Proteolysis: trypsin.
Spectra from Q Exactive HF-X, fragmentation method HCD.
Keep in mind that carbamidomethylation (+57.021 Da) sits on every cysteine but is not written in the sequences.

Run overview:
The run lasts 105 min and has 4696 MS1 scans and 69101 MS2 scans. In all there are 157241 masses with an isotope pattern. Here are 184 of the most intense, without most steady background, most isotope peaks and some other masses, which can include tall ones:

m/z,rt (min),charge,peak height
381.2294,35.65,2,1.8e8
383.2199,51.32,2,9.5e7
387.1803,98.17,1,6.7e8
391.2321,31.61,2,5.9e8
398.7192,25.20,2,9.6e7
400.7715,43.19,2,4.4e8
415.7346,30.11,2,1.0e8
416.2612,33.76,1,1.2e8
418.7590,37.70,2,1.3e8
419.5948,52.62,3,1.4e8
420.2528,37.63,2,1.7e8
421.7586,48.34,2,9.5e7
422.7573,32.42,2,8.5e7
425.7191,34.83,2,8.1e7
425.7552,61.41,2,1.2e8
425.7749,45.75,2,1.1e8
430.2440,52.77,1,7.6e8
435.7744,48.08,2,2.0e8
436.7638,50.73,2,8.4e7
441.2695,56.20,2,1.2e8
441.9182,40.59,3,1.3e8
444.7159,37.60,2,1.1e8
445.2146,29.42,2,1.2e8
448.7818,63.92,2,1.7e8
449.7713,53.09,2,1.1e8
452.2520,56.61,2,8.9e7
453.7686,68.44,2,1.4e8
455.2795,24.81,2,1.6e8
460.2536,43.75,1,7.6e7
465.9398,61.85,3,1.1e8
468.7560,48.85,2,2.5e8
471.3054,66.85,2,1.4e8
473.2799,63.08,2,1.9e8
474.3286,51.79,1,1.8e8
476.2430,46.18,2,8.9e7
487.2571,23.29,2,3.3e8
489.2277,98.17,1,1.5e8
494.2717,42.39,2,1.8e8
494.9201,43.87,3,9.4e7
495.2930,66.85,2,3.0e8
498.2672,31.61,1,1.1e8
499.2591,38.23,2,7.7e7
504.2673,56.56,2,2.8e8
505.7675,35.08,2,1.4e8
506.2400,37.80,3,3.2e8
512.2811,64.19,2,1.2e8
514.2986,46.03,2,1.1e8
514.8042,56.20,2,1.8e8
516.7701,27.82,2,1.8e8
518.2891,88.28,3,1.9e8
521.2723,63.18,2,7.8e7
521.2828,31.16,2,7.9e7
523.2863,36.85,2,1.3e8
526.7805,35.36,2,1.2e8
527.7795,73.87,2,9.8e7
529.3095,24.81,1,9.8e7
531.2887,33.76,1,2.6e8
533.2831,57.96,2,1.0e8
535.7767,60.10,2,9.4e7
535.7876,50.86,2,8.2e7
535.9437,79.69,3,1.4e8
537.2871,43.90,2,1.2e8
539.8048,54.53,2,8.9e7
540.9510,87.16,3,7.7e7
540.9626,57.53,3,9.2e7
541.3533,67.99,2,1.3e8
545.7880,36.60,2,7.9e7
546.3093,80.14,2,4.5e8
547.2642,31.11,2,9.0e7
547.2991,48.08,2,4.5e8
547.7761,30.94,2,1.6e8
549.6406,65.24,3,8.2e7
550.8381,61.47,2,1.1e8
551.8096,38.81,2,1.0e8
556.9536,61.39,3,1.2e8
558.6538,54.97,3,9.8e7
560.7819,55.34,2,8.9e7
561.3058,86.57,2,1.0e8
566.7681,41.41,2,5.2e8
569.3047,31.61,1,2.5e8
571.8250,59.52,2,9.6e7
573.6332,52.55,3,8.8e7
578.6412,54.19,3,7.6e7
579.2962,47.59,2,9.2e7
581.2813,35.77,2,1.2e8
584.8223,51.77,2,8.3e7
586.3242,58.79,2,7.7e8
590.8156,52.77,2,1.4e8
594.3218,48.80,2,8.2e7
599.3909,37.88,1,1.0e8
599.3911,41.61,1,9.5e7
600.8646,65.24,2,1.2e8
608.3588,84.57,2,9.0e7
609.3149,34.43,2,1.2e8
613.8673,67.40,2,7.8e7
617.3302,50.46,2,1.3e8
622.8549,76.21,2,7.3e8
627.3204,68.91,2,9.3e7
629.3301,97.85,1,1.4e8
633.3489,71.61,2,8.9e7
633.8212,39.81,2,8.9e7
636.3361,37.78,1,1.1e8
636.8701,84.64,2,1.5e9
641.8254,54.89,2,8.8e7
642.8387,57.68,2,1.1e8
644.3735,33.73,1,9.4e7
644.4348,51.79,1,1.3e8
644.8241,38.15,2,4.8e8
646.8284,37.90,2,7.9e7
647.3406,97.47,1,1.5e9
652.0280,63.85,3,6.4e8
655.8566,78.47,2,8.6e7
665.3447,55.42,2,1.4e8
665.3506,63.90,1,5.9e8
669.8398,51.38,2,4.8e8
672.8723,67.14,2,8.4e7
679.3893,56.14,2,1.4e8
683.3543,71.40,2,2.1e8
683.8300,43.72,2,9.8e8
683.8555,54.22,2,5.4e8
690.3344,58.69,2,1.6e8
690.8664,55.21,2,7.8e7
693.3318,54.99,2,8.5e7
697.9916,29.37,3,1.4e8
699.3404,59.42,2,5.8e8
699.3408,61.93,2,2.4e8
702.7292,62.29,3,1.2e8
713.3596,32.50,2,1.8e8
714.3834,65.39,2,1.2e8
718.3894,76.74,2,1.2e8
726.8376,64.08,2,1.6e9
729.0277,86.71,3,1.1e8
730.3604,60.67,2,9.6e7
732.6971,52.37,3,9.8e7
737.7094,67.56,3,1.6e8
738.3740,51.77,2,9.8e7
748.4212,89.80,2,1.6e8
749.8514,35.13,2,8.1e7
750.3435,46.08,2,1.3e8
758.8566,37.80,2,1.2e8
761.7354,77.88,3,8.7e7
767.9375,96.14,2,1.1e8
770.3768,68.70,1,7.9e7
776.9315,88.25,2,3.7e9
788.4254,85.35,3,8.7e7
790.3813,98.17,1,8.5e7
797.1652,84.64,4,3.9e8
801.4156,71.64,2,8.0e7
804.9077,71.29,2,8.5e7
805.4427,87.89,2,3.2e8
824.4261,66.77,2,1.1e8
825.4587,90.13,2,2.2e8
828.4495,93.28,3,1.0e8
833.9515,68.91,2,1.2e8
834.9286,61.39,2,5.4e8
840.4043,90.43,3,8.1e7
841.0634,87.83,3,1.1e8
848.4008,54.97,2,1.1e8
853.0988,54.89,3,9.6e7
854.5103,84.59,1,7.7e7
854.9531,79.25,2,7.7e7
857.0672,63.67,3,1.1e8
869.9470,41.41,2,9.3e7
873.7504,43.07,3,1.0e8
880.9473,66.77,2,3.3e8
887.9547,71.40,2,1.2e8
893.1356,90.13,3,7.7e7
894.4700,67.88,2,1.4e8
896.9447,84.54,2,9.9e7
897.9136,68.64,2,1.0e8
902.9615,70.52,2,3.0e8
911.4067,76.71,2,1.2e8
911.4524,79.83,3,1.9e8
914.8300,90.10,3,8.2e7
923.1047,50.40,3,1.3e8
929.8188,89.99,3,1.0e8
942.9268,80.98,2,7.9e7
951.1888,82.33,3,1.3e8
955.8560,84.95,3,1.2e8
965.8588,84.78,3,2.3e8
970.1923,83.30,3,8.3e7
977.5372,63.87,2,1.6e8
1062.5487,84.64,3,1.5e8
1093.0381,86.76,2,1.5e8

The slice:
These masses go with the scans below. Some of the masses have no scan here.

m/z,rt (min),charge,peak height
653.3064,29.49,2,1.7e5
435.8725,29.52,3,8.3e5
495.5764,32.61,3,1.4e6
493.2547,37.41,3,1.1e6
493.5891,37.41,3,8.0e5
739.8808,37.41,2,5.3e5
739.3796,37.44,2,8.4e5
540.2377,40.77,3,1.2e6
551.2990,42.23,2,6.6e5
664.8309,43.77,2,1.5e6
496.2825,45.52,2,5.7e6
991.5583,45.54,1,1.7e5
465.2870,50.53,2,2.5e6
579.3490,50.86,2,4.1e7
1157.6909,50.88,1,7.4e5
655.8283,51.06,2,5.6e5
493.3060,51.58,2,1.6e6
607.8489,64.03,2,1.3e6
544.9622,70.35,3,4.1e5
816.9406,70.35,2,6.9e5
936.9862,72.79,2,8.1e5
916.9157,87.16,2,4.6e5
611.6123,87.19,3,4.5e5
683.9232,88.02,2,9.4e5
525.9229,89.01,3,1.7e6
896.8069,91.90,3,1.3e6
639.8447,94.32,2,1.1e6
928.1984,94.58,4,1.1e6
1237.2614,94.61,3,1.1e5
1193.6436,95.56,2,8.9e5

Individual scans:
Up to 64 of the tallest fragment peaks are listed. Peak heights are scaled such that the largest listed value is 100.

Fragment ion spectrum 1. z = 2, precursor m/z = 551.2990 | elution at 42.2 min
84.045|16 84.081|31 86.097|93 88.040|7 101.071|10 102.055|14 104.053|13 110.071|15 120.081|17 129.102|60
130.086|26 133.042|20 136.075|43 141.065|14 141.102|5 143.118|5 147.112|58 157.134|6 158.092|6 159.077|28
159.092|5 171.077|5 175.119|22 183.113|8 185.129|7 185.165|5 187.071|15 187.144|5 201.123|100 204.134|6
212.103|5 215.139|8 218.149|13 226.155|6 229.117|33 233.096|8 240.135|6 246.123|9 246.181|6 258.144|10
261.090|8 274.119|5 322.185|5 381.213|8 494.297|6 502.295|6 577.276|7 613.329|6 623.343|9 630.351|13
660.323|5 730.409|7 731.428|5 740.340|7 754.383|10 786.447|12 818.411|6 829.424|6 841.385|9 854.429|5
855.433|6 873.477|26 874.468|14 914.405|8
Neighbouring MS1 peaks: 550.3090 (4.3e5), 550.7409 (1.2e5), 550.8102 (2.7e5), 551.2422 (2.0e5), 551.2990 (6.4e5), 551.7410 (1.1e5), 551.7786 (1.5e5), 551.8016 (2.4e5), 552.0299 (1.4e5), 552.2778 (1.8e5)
Identified fragments:
147.11,y1 +K
502.30,y4 +NLQ
630.35,y5 +Q
786.45,y7 +GV
873.48,y8 +S
229.12,b2 +DL
129.10,y1-H2O
130.09,y1-NH3
258.14,y2-NH3
613.33,y5-NH3
88.04,a1
201.12,a2
84.05,imm Q-NH3
84.08,imm K-NH3
86.10,imm L/I
101.07,imm Q
Best match: DLSGVQNLQK
Probability: 0.99

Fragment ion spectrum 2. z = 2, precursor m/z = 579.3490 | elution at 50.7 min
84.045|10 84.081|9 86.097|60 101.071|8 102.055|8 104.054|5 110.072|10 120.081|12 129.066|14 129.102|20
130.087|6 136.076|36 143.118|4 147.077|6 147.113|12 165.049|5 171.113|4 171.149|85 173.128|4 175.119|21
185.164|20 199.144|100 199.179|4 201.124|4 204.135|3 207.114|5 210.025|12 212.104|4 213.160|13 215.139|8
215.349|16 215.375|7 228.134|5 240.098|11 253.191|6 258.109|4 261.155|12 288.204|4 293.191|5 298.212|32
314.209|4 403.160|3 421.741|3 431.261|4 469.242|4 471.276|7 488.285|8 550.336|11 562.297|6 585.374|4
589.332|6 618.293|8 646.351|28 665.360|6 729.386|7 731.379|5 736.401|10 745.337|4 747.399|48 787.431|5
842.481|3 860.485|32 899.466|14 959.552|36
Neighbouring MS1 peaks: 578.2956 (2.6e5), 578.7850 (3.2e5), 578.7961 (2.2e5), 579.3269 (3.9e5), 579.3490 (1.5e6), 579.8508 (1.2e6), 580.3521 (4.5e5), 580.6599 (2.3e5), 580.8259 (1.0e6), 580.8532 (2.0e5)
Identified fragments:
147.11,y1 +K
261.16,y2 +N
431.26,y4 +GL
488.29,y5 +G
589.33,y6 +T
646.35,y7 +G
747.40,y8 +T
860.49,y9 +L
959.55,y10 +V
199.14,b2 +VV
298.21,b3 +V
129.10,y1-H2O
130.09,y1-NH3
729.39,y8-H2O
842.48,y9-H2O
421.74,y9-H2O²⁺
471.28,y10-H2O²⁺
171.15,a2
143.12,GL-CO internal
171.11,GL internal
185.16,VL-CO internal
213.16,VL internal
215.14,LT internal
228.13,LN internal
314.21,VLT internal
84.08,imm K-NH3
86.10,imm L/I
Best match: VVVLTGTGGLNK
Probability: 0.99

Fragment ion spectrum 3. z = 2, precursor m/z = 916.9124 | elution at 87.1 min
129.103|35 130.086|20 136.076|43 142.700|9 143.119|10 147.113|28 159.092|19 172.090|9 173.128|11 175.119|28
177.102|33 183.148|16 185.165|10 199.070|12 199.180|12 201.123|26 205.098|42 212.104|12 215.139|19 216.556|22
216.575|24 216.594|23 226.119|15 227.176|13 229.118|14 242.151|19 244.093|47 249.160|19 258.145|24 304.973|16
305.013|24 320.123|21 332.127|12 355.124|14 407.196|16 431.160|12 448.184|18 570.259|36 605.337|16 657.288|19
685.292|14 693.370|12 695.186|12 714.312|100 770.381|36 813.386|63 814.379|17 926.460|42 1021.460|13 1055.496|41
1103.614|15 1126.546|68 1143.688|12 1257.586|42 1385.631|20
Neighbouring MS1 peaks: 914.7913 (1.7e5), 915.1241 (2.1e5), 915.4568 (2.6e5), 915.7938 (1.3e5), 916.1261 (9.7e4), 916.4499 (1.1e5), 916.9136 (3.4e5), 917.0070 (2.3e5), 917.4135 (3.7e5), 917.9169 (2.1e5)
Identified fragments:
147.11,y1 +K
407.20,y3 +ME
570.26,y4 +Y
657.29,y5 +S
714.31,y6 +G
813.39,y7 +V
926.46,y8 +I
1055.50,y9 +E
1126.55,y10 +A
1257.59,y11 +M
1385.63,y12 +Q
205.10,b2 +GF
320.12,b3 +D
448.18,b4 +Q
129.10,y1-H2O
130.09,y1-NH3
258.15,y2-H2O
431.16,b4-NH3
177.10,a2
244.09,DQ internal
332.13,MAE internal
136.08,imm Y
Best match: GFDQQMAEIVGSYMEK
Probability: 0.99

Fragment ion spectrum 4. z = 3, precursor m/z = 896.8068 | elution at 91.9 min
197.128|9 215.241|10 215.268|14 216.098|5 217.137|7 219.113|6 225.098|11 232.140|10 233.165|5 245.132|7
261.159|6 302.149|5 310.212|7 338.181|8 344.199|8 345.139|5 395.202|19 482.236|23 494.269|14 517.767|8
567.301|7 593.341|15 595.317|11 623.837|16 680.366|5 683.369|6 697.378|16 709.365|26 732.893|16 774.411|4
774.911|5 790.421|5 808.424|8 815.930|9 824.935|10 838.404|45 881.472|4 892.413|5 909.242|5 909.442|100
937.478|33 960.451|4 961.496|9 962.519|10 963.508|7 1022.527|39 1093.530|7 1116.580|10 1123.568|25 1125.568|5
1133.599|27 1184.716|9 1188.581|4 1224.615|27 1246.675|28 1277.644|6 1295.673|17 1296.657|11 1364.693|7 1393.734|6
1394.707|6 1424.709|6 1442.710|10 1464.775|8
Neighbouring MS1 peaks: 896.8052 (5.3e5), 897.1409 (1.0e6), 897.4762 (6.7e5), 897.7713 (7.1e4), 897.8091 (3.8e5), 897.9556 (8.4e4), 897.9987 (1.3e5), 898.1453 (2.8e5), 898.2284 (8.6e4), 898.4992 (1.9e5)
Identified fragments:
232.14,y2 +GR
482.24,y4 +SY
595.32,y5 +I
709.37,y6 +N
838.40,y7 +E
909.44,y8 +A
1022.53,y9 +I
1123.57,y10 +T
1224.62,y11 +T
1295.67,y12 +A
1442.71,y13 +F
225.10,b2 +SH
338.18,b3 +I
395.20,b4 +G
494.27,b5 +V
593.34,b6 +V
680.37,b7 +S
808.42,b8 +Q
937.48,b9 +E
517.77,b10²⁺ +P
1133.60,b11 +V
567.30,b11²⁺
1246.68,b12 +L
623.84,b12²⁺
1393.73,b13 +F
697.38,b13²⁺
1464.78,b14 +A
732.89,b14²⁺
892.41,y8-NH3
1277.64,y12-H2O
1424.71,y13-H2O
790.42,b8-H2O
1116.58,b11-NH3
774.41,b15-H2O²⁺
774.91,b15-NH3²⁺
824.94,b16-H2O²⁺
881.47,b17-H2O²⁺
197.13,PV internal
216.10,SQ internal
219.11,FA internal
233.17,LF-CO internal
261.16,LF internal
310.21,PVL internal
345.14,SQE internal
Best match: SHIGVVSQEPVLFATTIAENISYGR
Probability: 0.99

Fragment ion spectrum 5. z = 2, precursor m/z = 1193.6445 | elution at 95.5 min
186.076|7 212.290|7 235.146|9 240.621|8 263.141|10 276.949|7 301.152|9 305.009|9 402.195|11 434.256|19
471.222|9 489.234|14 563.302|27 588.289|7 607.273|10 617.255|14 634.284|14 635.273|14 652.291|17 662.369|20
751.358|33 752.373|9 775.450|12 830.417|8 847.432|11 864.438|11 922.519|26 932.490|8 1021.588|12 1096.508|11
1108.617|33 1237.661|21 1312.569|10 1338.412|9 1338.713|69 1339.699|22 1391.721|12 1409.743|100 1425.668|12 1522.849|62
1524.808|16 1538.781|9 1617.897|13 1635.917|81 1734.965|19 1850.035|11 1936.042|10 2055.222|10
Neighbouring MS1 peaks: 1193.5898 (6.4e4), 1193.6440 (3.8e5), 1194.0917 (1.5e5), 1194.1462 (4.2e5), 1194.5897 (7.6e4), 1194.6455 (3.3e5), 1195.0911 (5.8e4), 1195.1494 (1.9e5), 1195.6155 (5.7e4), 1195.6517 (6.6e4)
Identified fragments: none
Best match: no peptide assigned

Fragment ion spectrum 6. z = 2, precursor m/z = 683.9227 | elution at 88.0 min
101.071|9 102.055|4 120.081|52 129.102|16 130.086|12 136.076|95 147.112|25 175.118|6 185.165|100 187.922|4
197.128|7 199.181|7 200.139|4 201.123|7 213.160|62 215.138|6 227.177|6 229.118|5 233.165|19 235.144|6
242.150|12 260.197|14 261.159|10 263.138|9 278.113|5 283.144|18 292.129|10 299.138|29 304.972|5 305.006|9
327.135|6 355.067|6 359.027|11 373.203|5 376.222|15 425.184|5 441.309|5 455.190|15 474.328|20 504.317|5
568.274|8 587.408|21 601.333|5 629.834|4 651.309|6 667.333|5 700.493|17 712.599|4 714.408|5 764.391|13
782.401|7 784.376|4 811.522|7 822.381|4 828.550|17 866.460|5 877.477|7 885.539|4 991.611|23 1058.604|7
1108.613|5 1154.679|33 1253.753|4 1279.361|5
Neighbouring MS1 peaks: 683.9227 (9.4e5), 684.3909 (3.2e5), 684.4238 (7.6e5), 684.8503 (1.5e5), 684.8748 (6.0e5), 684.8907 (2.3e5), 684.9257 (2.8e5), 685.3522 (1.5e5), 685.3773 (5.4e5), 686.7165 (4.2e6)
Identified fragments:
147.11,y1 +K
260.20,y2 +I
474.33,y4 +TI
587.41,y5 +I
700.49,y6 +I
828.55,y7 +Q
991.61,y8 +Y
1154.68,y9 +Y
1253.75,y10 +V
213.16,b2 +IV
376.22,b3 +Y
667.33,b5 +YQ
129.10,y1-H2O
130.09,y1-NH3
811.52,y7-NH3
185.17,a2
197.13,IT-H2O internal
199.18,II-CO internal
215.14,IT internal
227.18,II internal
235.14,VY-CO internal
242.15,QI internal
263.14,VY internal
292.13,YQ internal
299.14,YY-CO internal
327.14,YY internal
441.31,IITI internal
455.19,YYQ internal
568.27,YYQI internal
101.07,imm Q
136.08,imm Y
Best match: IVYYQIITIIK
Probability: 0.99

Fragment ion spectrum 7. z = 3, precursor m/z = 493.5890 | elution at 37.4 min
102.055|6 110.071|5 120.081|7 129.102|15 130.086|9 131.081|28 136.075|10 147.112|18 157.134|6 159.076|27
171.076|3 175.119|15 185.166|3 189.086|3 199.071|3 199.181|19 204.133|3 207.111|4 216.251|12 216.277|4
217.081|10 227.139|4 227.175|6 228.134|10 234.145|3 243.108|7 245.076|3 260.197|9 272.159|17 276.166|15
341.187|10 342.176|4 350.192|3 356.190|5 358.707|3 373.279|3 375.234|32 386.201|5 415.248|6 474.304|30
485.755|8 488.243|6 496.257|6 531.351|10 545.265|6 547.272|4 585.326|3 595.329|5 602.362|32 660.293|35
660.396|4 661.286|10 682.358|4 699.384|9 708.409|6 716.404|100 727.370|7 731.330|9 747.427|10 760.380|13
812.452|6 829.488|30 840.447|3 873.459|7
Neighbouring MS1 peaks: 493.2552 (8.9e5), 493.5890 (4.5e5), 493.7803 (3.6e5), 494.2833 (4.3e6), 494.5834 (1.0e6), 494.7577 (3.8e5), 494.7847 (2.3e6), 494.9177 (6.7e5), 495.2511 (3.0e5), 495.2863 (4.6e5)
Identified fragments:
147.11,y1 +K
260.20,y2 +L
373.28,y3 +L
531.35,y5 +SA
660.40,y6 +E
747.43,y7 +S
488.24,b4
545.27,b5 +G
660.29,b6 +D
731.33,b7 +A
129.10,y1-H2O
130.09,y1-NH3
102.06,imm E
Best match: RETTGDASESALLK as its M+1 isotope
Probability: 0.99

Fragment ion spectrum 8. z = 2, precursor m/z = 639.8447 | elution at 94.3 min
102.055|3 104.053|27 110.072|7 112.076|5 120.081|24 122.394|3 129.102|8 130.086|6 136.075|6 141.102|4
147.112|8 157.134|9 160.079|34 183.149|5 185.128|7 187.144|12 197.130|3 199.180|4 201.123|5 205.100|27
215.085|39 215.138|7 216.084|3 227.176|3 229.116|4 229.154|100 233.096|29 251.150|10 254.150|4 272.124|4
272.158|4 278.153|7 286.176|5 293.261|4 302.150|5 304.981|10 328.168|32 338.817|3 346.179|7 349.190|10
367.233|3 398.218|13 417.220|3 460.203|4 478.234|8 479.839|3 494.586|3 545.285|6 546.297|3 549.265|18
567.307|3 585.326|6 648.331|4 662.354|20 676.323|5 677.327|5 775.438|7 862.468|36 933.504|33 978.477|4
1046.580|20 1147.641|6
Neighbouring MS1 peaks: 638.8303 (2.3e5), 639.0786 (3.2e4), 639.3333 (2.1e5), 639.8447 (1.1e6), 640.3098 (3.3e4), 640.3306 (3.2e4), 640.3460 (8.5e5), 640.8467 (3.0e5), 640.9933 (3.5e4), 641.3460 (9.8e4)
Identified fragments:
147.11,y1 +K
278.15,y2 +M
349.19,y3 +A
478.23,y4 +E
549.27,y5 +A
662.35,y6 +L
775.44,y7 +L
862.47,y8 +S
933.50,y9 +A
1046.58,y10 +L
1147.64,y11 +T
233.10,b2 +MT
346.18,b3 +L
417.22,b4 +A
129.10,y1-H2O
130.09,y1-NH3
215.09,b2-H2O
328.17,b3-H2O
205.10,a2
157.13,LA-CO internal
185.13,LA internal
187.14,TL-CO internal
197.13,TL-H2O internal
199.18,LL-CO internal
201.12,SL internal
215.14,TL internal
227.18,LL internal
254.15,LAS-H2O internal
272.12,AEA internal
272.16,LAS internal
286.18,TLA internal
102.06,imm E
104.05,imm M
Best match: MTLASLLAEAMK
Probability: 0.99

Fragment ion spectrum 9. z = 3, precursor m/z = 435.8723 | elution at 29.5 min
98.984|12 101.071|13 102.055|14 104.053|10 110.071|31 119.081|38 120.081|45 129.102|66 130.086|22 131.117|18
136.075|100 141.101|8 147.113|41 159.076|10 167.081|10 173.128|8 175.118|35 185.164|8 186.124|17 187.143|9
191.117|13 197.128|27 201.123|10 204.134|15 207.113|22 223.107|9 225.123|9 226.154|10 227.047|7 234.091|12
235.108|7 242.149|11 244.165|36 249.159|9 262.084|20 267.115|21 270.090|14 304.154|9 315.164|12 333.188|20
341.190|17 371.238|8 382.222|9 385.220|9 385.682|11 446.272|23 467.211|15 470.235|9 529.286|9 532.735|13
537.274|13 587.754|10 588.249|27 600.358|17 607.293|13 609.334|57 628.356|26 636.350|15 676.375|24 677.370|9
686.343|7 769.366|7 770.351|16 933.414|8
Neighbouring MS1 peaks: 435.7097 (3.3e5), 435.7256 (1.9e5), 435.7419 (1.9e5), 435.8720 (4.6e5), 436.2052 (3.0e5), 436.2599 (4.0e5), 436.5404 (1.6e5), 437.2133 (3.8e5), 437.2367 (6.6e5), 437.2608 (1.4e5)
Identified fragments:
147.11,y1 +K
204.13,y2 +G
341.19,y3 +H
470.24,y4 +E
607.29,y5 +H
304.15,y5²⁺
770.35,y6 +Y
385.68,y6²⁺
933.41,y7 +Y
467.21,y7²⁺
532.74,y8²⁺ +M
242.15,b2 +LQ
129.10,y1-H2O
130.09,y1-NH3
186.12,y2-H2O
587.75,y9-H2O²⁺
588.25,y9-NH3²⁺
225.12,b2-NH3
101.07,imm Q
102.06,imm E
104.05,imm M
110.07,imm H
136.08,imm Y
Best match: LQMYYHEHGK
Probability: 0.99

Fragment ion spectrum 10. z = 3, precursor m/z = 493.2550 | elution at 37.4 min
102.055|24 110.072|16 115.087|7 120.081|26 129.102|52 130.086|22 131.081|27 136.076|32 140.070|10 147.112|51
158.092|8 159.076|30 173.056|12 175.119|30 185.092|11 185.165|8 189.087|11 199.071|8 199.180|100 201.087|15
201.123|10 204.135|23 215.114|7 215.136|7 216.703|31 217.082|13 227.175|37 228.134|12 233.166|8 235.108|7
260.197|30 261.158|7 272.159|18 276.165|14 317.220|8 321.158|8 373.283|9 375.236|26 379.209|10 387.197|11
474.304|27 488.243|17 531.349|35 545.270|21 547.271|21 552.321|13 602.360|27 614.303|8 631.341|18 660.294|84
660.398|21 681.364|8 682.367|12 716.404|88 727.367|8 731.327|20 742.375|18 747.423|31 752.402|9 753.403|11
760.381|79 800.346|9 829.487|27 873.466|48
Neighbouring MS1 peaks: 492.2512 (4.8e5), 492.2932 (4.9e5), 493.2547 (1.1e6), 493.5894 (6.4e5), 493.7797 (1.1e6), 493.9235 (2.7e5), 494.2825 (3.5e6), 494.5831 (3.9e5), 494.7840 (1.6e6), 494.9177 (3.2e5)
Identified fragments:
147.11,y1 +K
260.20,y2 +L
373.28,y3 +L
531.35,y5 +SA
660.40,y6 +E
747.42,y7 +S
387.20,b3 +RET
488.24,b4 +T
545.27,b5 +G
660.29,b6 +D
731.33,b7 +A
129.10,y1-H2O
130.09,y1-NH3
800.35,b8-H2O
272.16,SAL internal
102.06,imm E
Best match: RETTGDASESALLK
Probability: 0.99

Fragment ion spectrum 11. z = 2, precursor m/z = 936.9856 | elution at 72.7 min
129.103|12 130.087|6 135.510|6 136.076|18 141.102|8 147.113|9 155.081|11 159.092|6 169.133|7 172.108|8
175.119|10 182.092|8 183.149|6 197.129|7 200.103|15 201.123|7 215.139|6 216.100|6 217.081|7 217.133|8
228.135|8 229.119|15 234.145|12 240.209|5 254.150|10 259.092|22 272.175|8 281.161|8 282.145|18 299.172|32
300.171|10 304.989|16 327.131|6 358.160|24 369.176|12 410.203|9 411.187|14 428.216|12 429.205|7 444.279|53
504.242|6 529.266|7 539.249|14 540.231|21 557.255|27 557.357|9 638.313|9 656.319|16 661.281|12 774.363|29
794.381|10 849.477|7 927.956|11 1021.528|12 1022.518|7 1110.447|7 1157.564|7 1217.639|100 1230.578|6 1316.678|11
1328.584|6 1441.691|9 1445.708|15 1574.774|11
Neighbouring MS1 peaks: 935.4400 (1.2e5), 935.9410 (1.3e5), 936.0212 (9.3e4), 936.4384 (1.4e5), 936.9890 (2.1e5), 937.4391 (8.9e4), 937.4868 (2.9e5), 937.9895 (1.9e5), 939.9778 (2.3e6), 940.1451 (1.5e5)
Identified fragments: none
Best match: no confident match

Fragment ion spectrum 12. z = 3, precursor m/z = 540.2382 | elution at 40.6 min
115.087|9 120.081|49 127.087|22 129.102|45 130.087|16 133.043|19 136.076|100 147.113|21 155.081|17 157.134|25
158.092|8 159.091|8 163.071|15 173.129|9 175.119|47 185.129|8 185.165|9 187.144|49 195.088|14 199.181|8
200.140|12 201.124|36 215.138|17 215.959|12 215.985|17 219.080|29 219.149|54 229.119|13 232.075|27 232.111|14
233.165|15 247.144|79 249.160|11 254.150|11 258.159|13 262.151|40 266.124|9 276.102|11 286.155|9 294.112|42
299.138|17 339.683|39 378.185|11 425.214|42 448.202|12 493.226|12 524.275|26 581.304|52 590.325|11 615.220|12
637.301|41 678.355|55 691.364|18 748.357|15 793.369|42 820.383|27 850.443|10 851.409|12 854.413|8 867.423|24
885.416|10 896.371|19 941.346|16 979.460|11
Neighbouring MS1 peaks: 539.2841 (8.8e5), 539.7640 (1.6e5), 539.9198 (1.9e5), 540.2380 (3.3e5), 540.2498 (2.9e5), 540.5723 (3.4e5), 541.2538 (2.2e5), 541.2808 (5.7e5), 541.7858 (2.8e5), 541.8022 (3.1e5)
Identified fragments:
175.12,y1 +R
425.21,y3 +SY
524.28,y4 +V
581.30,y5 +G
678.36,y6 +P
339.68,y6²⁺
941.35,b8
158.09,y1-NH3
299.14,a2
254.15,PGV internal
136.08,imm Y
Best match: YYGHSMSDPGVSYR
Probability: 0.90

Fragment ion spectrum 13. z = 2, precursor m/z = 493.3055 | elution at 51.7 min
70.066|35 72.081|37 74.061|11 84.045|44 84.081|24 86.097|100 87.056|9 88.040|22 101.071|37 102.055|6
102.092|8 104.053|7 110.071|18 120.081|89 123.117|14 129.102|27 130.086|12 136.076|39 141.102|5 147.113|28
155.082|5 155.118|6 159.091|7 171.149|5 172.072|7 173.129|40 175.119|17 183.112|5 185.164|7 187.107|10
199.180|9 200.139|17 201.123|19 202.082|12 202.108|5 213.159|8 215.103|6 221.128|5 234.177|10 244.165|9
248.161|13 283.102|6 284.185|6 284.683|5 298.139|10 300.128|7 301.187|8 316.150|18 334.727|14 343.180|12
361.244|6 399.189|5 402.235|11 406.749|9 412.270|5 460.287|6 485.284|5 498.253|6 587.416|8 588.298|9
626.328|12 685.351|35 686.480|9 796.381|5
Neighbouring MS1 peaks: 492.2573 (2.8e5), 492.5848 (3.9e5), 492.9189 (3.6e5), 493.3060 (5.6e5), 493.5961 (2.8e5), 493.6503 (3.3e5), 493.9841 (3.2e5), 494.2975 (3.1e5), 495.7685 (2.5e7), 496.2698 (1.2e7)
Identified fragments:
147.11,y1 +K
248.16,y2 +T
361.24,y3 +I
587.42,y5 +LL
686.48,y6 +V
172.07,b2 +NG
300.13,b3 +Q
129.10,y1-H2O
130.09,y1-NH3
283.10,b3-NH3
87.06,a1
72.08,imm V
74.06,imm T
84.05,imm Q-NH3
84.08,imm K-NH3
86.10,imm L/I
101.07,imm Q
Best match: NGQVLLITK
Probability: 0.99

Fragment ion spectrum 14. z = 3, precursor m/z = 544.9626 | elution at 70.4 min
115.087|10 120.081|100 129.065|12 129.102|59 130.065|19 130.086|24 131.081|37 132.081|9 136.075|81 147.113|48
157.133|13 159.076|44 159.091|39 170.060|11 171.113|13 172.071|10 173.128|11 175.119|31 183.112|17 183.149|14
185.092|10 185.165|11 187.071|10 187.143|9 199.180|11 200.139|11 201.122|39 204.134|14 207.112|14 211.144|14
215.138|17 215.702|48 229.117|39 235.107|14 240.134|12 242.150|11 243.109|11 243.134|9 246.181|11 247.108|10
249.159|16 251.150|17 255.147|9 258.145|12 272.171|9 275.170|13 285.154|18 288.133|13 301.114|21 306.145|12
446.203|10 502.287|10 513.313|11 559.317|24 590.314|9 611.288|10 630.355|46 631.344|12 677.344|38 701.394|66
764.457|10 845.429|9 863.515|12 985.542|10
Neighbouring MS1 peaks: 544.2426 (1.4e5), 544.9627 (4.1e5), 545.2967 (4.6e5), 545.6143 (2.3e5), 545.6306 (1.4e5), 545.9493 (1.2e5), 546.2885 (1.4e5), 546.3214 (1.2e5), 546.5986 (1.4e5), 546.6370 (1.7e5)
Identified fragments:
147.11,y1 +K
275.17,y2 +Q
559.32,y5 +GNL
630.36,y6 +A
701.39,y7 +A
985.54,y10 +GNI
159.08,b2 +SA
129.10,y1-H2O
130.09,y1-NH3
258.15,y2-NH3
446.20,b5-H2O
131.08,a2
242.15,ALG internal
243.11,AGN internal
285.15,LGN internal
288.13,ASF-H2O internal
306.15,ASF internal
120.08,imm F
Best match: SAASFALGNIAAGNLQK
Probability: 0.90

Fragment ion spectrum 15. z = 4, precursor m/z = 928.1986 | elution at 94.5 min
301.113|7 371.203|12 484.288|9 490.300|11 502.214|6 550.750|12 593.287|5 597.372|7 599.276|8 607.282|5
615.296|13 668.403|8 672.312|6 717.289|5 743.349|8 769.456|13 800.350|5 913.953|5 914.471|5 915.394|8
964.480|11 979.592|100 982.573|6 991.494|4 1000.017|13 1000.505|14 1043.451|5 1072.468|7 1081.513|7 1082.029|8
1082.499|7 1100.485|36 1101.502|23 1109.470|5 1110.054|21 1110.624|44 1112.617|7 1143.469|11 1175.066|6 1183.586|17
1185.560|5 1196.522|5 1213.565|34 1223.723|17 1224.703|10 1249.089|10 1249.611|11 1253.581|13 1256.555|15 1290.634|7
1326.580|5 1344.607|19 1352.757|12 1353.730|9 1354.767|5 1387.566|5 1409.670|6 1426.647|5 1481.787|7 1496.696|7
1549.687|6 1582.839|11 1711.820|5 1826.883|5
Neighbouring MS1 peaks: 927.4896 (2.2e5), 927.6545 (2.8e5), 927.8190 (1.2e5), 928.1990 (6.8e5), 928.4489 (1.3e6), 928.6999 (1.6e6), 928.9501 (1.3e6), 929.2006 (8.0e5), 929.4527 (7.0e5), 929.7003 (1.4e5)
Identified fragments:
371.20,y3 +SHK
484.29,y4 +L
1481.79,y13
1582.84,y14 +T
913.95,y16²⁺ +DE
964.48,y17²⁺ +T
1000.02,y18²⁺ +A
1110.05,y20²⁺ +GY
1183.59,y21²⁺ +F
1249.09,y22²⁺ +M
502.21,b4
615.30,b5 +I
672.31,b6 +G
743.35,b7 +A
915.39,b9 +GD
1043.45,b10 +Q
1100.49,b11 +G
550.75,b11²⁺
1213.57,b12 +L
607.28,b12²⁺
1344.61,b13 +M
991.49,y18-NH3²⁺
1175.07,y21-NH3²⁺
1196.52,b12-NH3
1326.58,b13-H2O
301.11,GDQ internal
Best match: KDEEIGAGDQGLMFGYATDETDELMPLTVVLSHK
Probability: 0.98

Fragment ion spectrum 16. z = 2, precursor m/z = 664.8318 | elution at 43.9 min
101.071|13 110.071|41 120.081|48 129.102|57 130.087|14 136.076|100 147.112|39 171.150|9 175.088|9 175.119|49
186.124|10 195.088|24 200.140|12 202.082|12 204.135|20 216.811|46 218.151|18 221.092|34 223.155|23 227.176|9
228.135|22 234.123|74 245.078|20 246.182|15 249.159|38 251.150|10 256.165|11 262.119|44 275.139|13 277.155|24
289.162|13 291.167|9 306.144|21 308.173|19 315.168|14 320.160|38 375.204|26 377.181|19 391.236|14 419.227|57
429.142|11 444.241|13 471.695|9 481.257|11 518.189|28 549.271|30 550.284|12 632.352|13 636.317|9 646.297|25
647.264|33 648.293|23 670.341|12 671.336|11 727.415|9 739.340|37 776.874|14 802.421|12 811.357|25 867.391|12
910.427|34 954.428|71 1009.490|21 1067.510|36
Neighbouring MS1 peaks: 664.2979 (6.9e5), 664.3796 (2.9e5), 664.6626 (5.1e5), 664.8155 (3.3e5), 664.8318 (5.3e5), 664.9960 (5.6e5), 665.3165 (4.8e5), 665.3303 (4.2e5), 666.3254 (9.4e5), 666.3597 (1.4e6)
Identified fragments:
147.11,y1 +K
204.14,y2 +G
291.17,y3 +S
648.29,y6 +DQN
811.36,y7 +Y
910.43,y8 +V
1009.49,y9 +V
221.09,b2 +YG
320.16,b3 +V
419.23,b4 +V
129.10,y1-H2O
130.09,y1-NH3
186.12,y2-H2O
391.24,a4
256.17,GVV internal
101.07,imm Q
136.08,imm Y
Best match: YGVVVYDQNSGK
Probability: 0.95
Another precursor seems to contribute: NFISQGTYENR (2+), giving y1 175.12, b2 262.12, y2 289.16, b3 375.20, y6 739.34, y7 867.39, y8 954.43, y9 1067.51

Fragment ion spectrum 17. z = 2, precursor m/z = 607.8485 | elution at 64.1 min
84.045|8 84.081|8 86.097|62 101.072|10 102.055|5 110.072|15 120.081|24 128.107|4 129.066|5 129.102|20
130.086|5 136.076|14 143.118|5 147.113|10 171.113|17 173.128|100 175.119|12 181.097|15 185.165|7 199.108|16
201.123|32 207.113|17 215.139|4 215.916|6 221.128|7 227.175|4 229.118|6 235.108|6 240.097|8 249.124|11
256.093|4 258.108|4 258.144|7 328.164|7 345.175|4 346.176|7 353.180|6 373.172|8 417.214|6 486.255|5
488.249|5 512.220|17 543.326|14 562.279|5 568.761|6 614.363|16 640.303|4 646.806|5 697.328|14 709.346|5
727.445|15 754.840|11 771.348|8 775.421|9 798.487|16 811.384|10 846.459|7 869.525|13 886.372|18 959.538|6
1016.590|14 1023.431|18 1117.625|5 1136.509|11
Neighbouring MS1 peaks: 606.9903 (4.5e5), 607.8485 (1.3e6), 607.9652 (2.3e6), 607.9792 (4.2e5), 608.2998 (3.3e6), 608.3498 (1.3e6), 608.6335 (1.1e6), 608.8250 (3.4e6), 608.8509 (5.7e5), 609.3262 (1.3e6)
Identified fragments:
175.12,y1 +R
543.33,y5
614.36,y6 +A
727.45,y7 +L
798.49,y8 +A
869.53,y9 +A
1016.59,y10 +F
199.11,b2 +PT
346.18,b3 +F
417.21,b4 +A
488.25,b5 +A
181.10,b2-H2O
328.16,b3-H2O
171.11,a2
86.10,imm L/I
120.08,imm F
Best match: PTFAALAPTVAR
Probability: 0.99

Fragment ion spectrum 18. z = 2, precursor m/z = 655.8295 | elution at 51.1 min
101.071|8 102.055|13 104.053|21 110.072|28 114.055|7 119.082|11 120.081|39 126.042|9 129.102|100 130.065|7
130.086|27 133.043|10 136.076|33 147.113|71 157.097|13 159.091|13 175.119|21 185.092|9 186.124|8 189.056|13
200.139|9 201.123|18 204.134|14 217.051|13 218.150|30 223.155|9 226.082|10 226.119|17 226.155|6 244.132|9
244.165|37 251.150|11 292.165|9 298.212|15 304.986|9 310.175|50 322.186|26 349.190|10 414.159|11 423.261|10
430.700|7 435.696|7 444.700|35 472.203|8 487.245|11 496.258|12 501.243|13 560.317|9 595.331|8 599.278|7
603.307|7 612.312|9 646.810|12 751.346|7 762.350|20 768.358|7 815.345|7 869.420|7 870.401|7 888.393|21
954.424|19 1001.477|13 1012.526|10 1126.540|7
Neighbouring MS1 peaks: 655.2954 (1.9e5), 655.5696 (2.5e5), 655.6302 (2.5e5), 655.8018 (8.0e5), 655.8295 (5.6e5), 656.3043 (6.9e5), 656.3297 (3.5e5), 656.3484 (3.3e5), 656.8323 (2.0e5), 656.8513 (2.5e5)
Identified fragments:
147.11,y1 +K
310.18,y2 +Y
423.26,y3 +I
560.32,y4 +H
1012.53,y8
612.31,y10²⁺ +PN
185.09,b2 +SP
414.16,b4 +ND
888.39,b8
444.70,b8²⁺
1001.48,b9 +I
501.24,b9²⁺
129.10,y1-H2O
130.09,y1-NH3
292.17,y2-H2O
603.31,y10-H2O²⁺
435.70,b8-H2O²⁺
157.10,a2
110.07,imm H
136.08,imm Y
Best match: SPNDHTVHIYK
Probability: 0.99

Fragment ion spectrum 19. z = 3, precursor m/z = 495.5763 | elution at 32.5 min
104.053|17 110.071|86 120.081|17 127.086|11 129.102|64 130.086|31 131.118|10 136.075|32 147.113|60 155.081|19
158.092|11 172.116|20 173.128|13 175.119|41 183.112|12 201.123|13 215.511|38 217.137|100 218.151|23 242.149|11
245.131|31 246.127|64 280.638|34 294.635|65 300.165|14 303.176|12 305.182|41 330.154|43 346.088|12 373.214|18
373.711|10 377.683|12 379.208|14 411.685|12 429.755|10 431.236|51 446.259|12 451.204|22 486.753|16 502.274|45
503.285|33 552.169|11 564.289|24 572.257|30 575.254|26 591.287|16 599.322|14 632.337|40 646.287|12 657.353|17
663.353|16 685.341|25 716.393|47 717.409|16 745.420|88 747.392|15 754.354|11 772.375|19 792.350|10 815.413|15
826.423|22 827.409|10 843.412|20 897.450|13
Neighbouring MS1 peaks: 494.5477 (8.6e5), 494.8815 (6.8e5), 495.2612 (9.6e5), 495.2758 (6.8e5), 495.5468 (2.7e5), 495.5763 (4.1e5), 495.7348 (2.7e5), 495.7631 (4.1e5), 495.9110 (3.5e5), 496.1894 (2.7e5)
Identified fragments:
175.12,y1 +R
379.21,y3 +GF
564.29,y5 +NA
663.35,y6 +V
826.42,y7 +Y
897.45,y8 +A
451.20,b4
294.64,b5²⁺ +H
330.15,b6²⁺ +A
411.69,b7²⁺ +Y
158.09,y1-NH3
110.07,imm H
120.08,imm F
136.08,imm Y
Best match: HQNAHAYVNAGFR
Probability: 0.99

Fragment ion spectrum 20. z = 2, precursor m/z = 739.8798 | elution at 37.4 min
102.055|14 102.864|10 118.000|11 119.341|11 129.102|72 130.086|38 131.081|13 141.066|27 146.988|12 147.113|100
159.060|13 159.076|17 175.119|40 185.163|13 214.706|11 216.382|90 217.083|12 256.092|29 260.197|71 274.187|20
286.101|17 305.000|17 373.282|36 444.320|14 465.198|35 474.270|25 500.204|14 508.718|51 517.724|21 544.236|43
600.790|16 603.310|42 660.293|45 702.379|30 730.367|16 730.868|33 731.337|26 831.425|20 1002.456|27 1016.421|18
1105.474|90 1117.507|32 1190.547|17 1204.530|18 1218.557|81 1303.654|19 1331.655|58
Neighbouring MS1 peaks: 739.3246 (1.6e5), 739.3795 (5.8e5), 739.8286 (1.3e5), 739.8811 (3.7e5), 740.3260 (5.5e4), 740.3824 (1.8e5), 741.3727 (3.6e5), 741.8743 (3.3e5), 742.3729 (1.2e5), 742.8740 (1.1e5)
Identified fragments:
147.11,y1 +K
260.20,y2 +L
373.28,y3 +L
444.32,y4 +A
660.29,b6
731.34,b7 +A
517.72,b10²⁺ +SES
1105.47,b11 +A
1218.56,b12 +L
1331.66,b13 +L
129.10,y1-H2O
130.09,y1-NH3
1303.65,y13-H2O
465.20,b9-H2O²⁺
1016.42,b10-H2O
508.72,b10-H2O²⁺
544.24,b11-H2O²⁺
730.37,prec-H2O²⁺
730.87,prec-NH3²⁺
131.08,TG-CO internal
141.07,TG-H2O internal
159.08,TG internal
217.08,SE internal
102.06,imm E
Best match: RETTGDASESALLK as its M+1 isotope
Probability: 0.90

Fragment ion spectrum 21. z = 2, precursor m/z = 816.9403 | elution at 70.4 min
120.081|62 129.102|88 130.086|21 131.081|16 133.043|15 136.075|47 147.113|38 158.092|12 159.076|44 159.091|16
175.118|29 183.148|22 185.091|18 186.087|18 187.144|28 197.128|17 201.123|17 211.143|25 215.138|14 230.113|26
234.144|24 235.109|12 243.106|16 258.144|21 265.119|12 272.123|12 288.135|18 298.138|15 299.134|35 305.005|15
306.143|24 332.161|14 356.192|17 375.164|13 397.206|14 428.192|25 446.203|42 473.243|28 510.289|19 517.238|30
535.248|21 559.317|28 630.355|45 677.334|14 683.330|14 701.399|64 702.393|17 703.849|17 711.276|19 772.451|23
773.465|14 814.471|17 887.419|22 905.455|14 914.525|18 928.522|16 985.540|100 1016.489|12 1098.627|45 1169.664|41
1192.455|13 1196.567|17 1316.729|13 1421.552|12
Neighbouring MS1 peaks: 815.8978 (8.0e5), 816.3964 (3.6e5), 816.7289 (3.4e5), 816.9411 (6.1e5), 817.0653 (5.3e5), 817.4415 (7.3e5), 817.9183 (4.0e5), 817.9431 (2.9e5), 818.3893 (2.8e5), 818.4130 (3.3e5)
Same neutral mass as scan 14, at another charge and at about the same time. Shared peaks include scan 14's b2, y1, y5, y6, y7 and y10.
Identified fragments:
147.11,y1 +K
559.32,y5
630.36,y6 +A
701.40,y7 +A
814.47,y8 +I
928.52,y9 +N
985.54,y10 +G
1098.63,y11 +L
1169.66,y12 +A
1316.73,y13 +F
702.39,y14²⁺ +S
159.08,b2 +SA
230.11,b3 +A
535.25,b6 +SFA
129.10,y1-H2O
130.09,y1-NH3
258.14,y2-NH3
299.13,b4-H2O
446.20,b5-H2O
517.24,b6-H2O
131.08,a2
235.11,SF internal
243.11,AGN internal
288.14,ASF-H2O internal
306.14,ASF internal
356.19,NLQ internal
120.08,imm F
Best match: SAASFALGNIAAGNLQK
Probability: 0.99

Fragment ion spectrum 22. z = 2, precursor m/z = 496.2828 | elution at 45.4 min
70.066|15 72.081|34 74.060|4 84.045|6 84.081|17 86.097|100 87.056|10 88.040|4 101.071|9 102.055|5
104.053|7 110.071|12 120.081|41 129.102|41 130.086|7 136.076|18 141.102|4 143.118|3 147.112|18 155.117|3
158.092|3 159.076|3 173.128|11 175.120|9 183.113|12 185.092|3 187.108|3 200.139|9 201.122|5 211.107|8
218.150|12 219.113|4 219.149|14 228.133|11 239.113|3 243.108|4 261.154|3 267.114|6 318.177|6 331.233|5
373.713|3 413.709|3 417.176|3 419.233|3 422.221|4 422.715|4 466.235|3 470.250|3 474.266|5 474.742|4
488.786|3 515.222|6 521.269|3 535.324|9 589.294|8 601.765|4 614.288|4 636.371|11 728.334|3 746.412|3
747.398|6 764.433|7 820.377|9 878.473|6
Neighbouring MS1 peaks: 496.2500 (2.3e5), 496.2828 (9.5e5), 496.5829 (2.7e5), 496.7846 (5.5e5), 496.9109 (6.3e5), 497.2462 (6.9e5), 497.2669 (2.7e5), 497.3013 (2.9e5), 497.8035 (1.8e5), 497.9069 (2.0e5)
Identified fragments:
147.11,y1 +K
218.15,y2 +A
331.23,y3 +L
535.32,y5 +GF
636.37,y6 +T
764.43,y7 +Q
878.47,y8 +N
228.13,b2 +LN
129.10,y1-H2O
130.09,y1-NH3
201.12,y2-NH3
746.41,y7-H2O
747.40,y7-NH3
373.71,y7-H2O²⁺
211.11,b2-NH3
200.14,a2
159.08,TG internal
243.11,NQ internal
74.06,imm T
84.05,imm Q-NH3
84.08,imm K-NH3
86.10,imm L/I
87.06,imm N
101.07,imm Q
120.08,imm F
Best match: LNQTGFLAK
Probability: 0.99

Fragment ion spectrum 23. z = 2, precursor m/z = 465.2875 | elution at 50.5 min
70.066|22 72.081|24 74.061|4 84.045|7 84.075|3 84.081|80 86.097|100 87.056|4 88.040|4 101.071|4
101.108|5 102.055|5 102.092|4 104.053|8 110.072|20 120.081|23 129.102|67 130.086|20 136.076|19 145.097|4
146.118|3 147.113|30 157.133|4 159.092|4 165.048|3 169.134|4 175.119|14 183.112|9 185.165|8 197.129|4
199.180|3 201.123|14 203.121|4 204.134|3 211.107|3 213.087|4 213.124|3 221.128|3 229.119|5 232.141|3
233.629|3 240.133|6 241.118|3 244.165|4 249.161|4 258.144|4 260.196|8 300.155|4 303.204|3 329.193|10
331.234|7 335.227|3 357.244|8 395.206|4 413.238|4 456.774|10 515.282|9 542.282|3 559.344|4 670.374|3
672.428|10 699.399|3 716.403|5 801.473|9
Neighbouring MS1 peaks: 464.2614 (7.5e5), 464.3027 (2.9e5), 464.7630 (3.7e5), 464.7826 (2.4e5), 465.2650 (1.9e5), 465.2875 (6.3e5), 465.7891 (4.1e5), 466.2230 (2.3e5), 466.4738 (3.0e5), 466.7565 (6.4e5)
Identified fragments:
147.11,y1 +K
260.20,y2 +L
331.23,y3 +A
559.34,y5 +LD
672.43,y6 +L
801.47,y7 +Q(deam)
258.14,b2 +KQ(deam)
670.37,b6
129.10,y1-H2O
130.09,y1-NH3
240.13,b2-H2O
241.12,b2-NH3
101.11,a1
456.77,prec-NH3²⁺
300.16,LDA internal
413.24,LLDA internal
84.08,imm K-NH3
86.10,imm L/I
88.04,imm D
Best match: KQ(deam)LLDALK
Probability: 0.80
Alternative assignments: KELLADLK, probability 0.20

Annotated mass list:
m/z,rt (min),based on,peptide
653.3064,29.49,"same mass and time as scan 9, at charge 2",LQMYYHEHGK
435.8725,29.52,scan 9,LQMYYHEHGK
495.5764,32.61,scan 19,HQNAHAYVNAGFR
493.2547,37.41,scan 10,RETTGDASESALLK
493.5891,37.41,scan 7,RETTGDASESALLK as its M+1 isotope
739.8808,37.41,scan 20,RETTGDASESALLK as its M+1 isotope
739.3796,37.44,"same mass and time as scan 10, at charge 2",RETTGDASESALLK
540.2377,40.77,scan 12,YYGHSMSDPGVSYR
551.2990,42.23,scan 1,DLSGVQNLQK
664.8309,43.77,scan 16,YGVVVYDQNSGK
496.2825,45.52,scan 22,LNQTGFLAK
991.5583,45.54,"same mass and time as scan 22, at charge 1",LNQTGFLAK
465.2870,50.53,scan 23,KQ(deam)LLDALK (uncertain)
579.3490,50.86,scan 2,VVVLTGTGGLNK
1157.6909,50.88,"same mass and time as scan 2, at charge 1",VVVLTGTGGLNK
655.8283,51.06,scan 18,SPNDHTVHIYK
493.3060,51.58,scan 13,NGQVLLITK
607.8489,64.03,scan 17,PTFAALAPTVAR
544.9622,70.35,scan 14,SAASFALGNIAAGNLQK
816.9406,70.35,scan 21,SAASFALGNIAAGNLQK
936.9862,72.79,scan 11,unknown
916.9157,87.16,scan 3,GFDQQMAEIVGSYMEK
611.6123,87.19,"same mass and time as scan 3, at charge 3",GFDQQMAEIVGSYMEK
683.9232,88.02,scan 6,IVYYQIITIIK
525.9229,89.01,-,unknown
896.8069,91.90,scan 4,SHIGVVSQEPVLFATTIAENISYGR
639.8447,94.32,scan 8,MTLASLLAEAMK
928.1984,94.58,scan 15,KDEEIGAGDQGLMFGYATDETDELMPLTVVLSHK
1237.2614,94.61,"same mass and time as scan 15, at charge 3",KDEEIGAGDQGLMFGYATDETDELMPLTVVLSHK
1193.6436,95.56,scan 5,unknown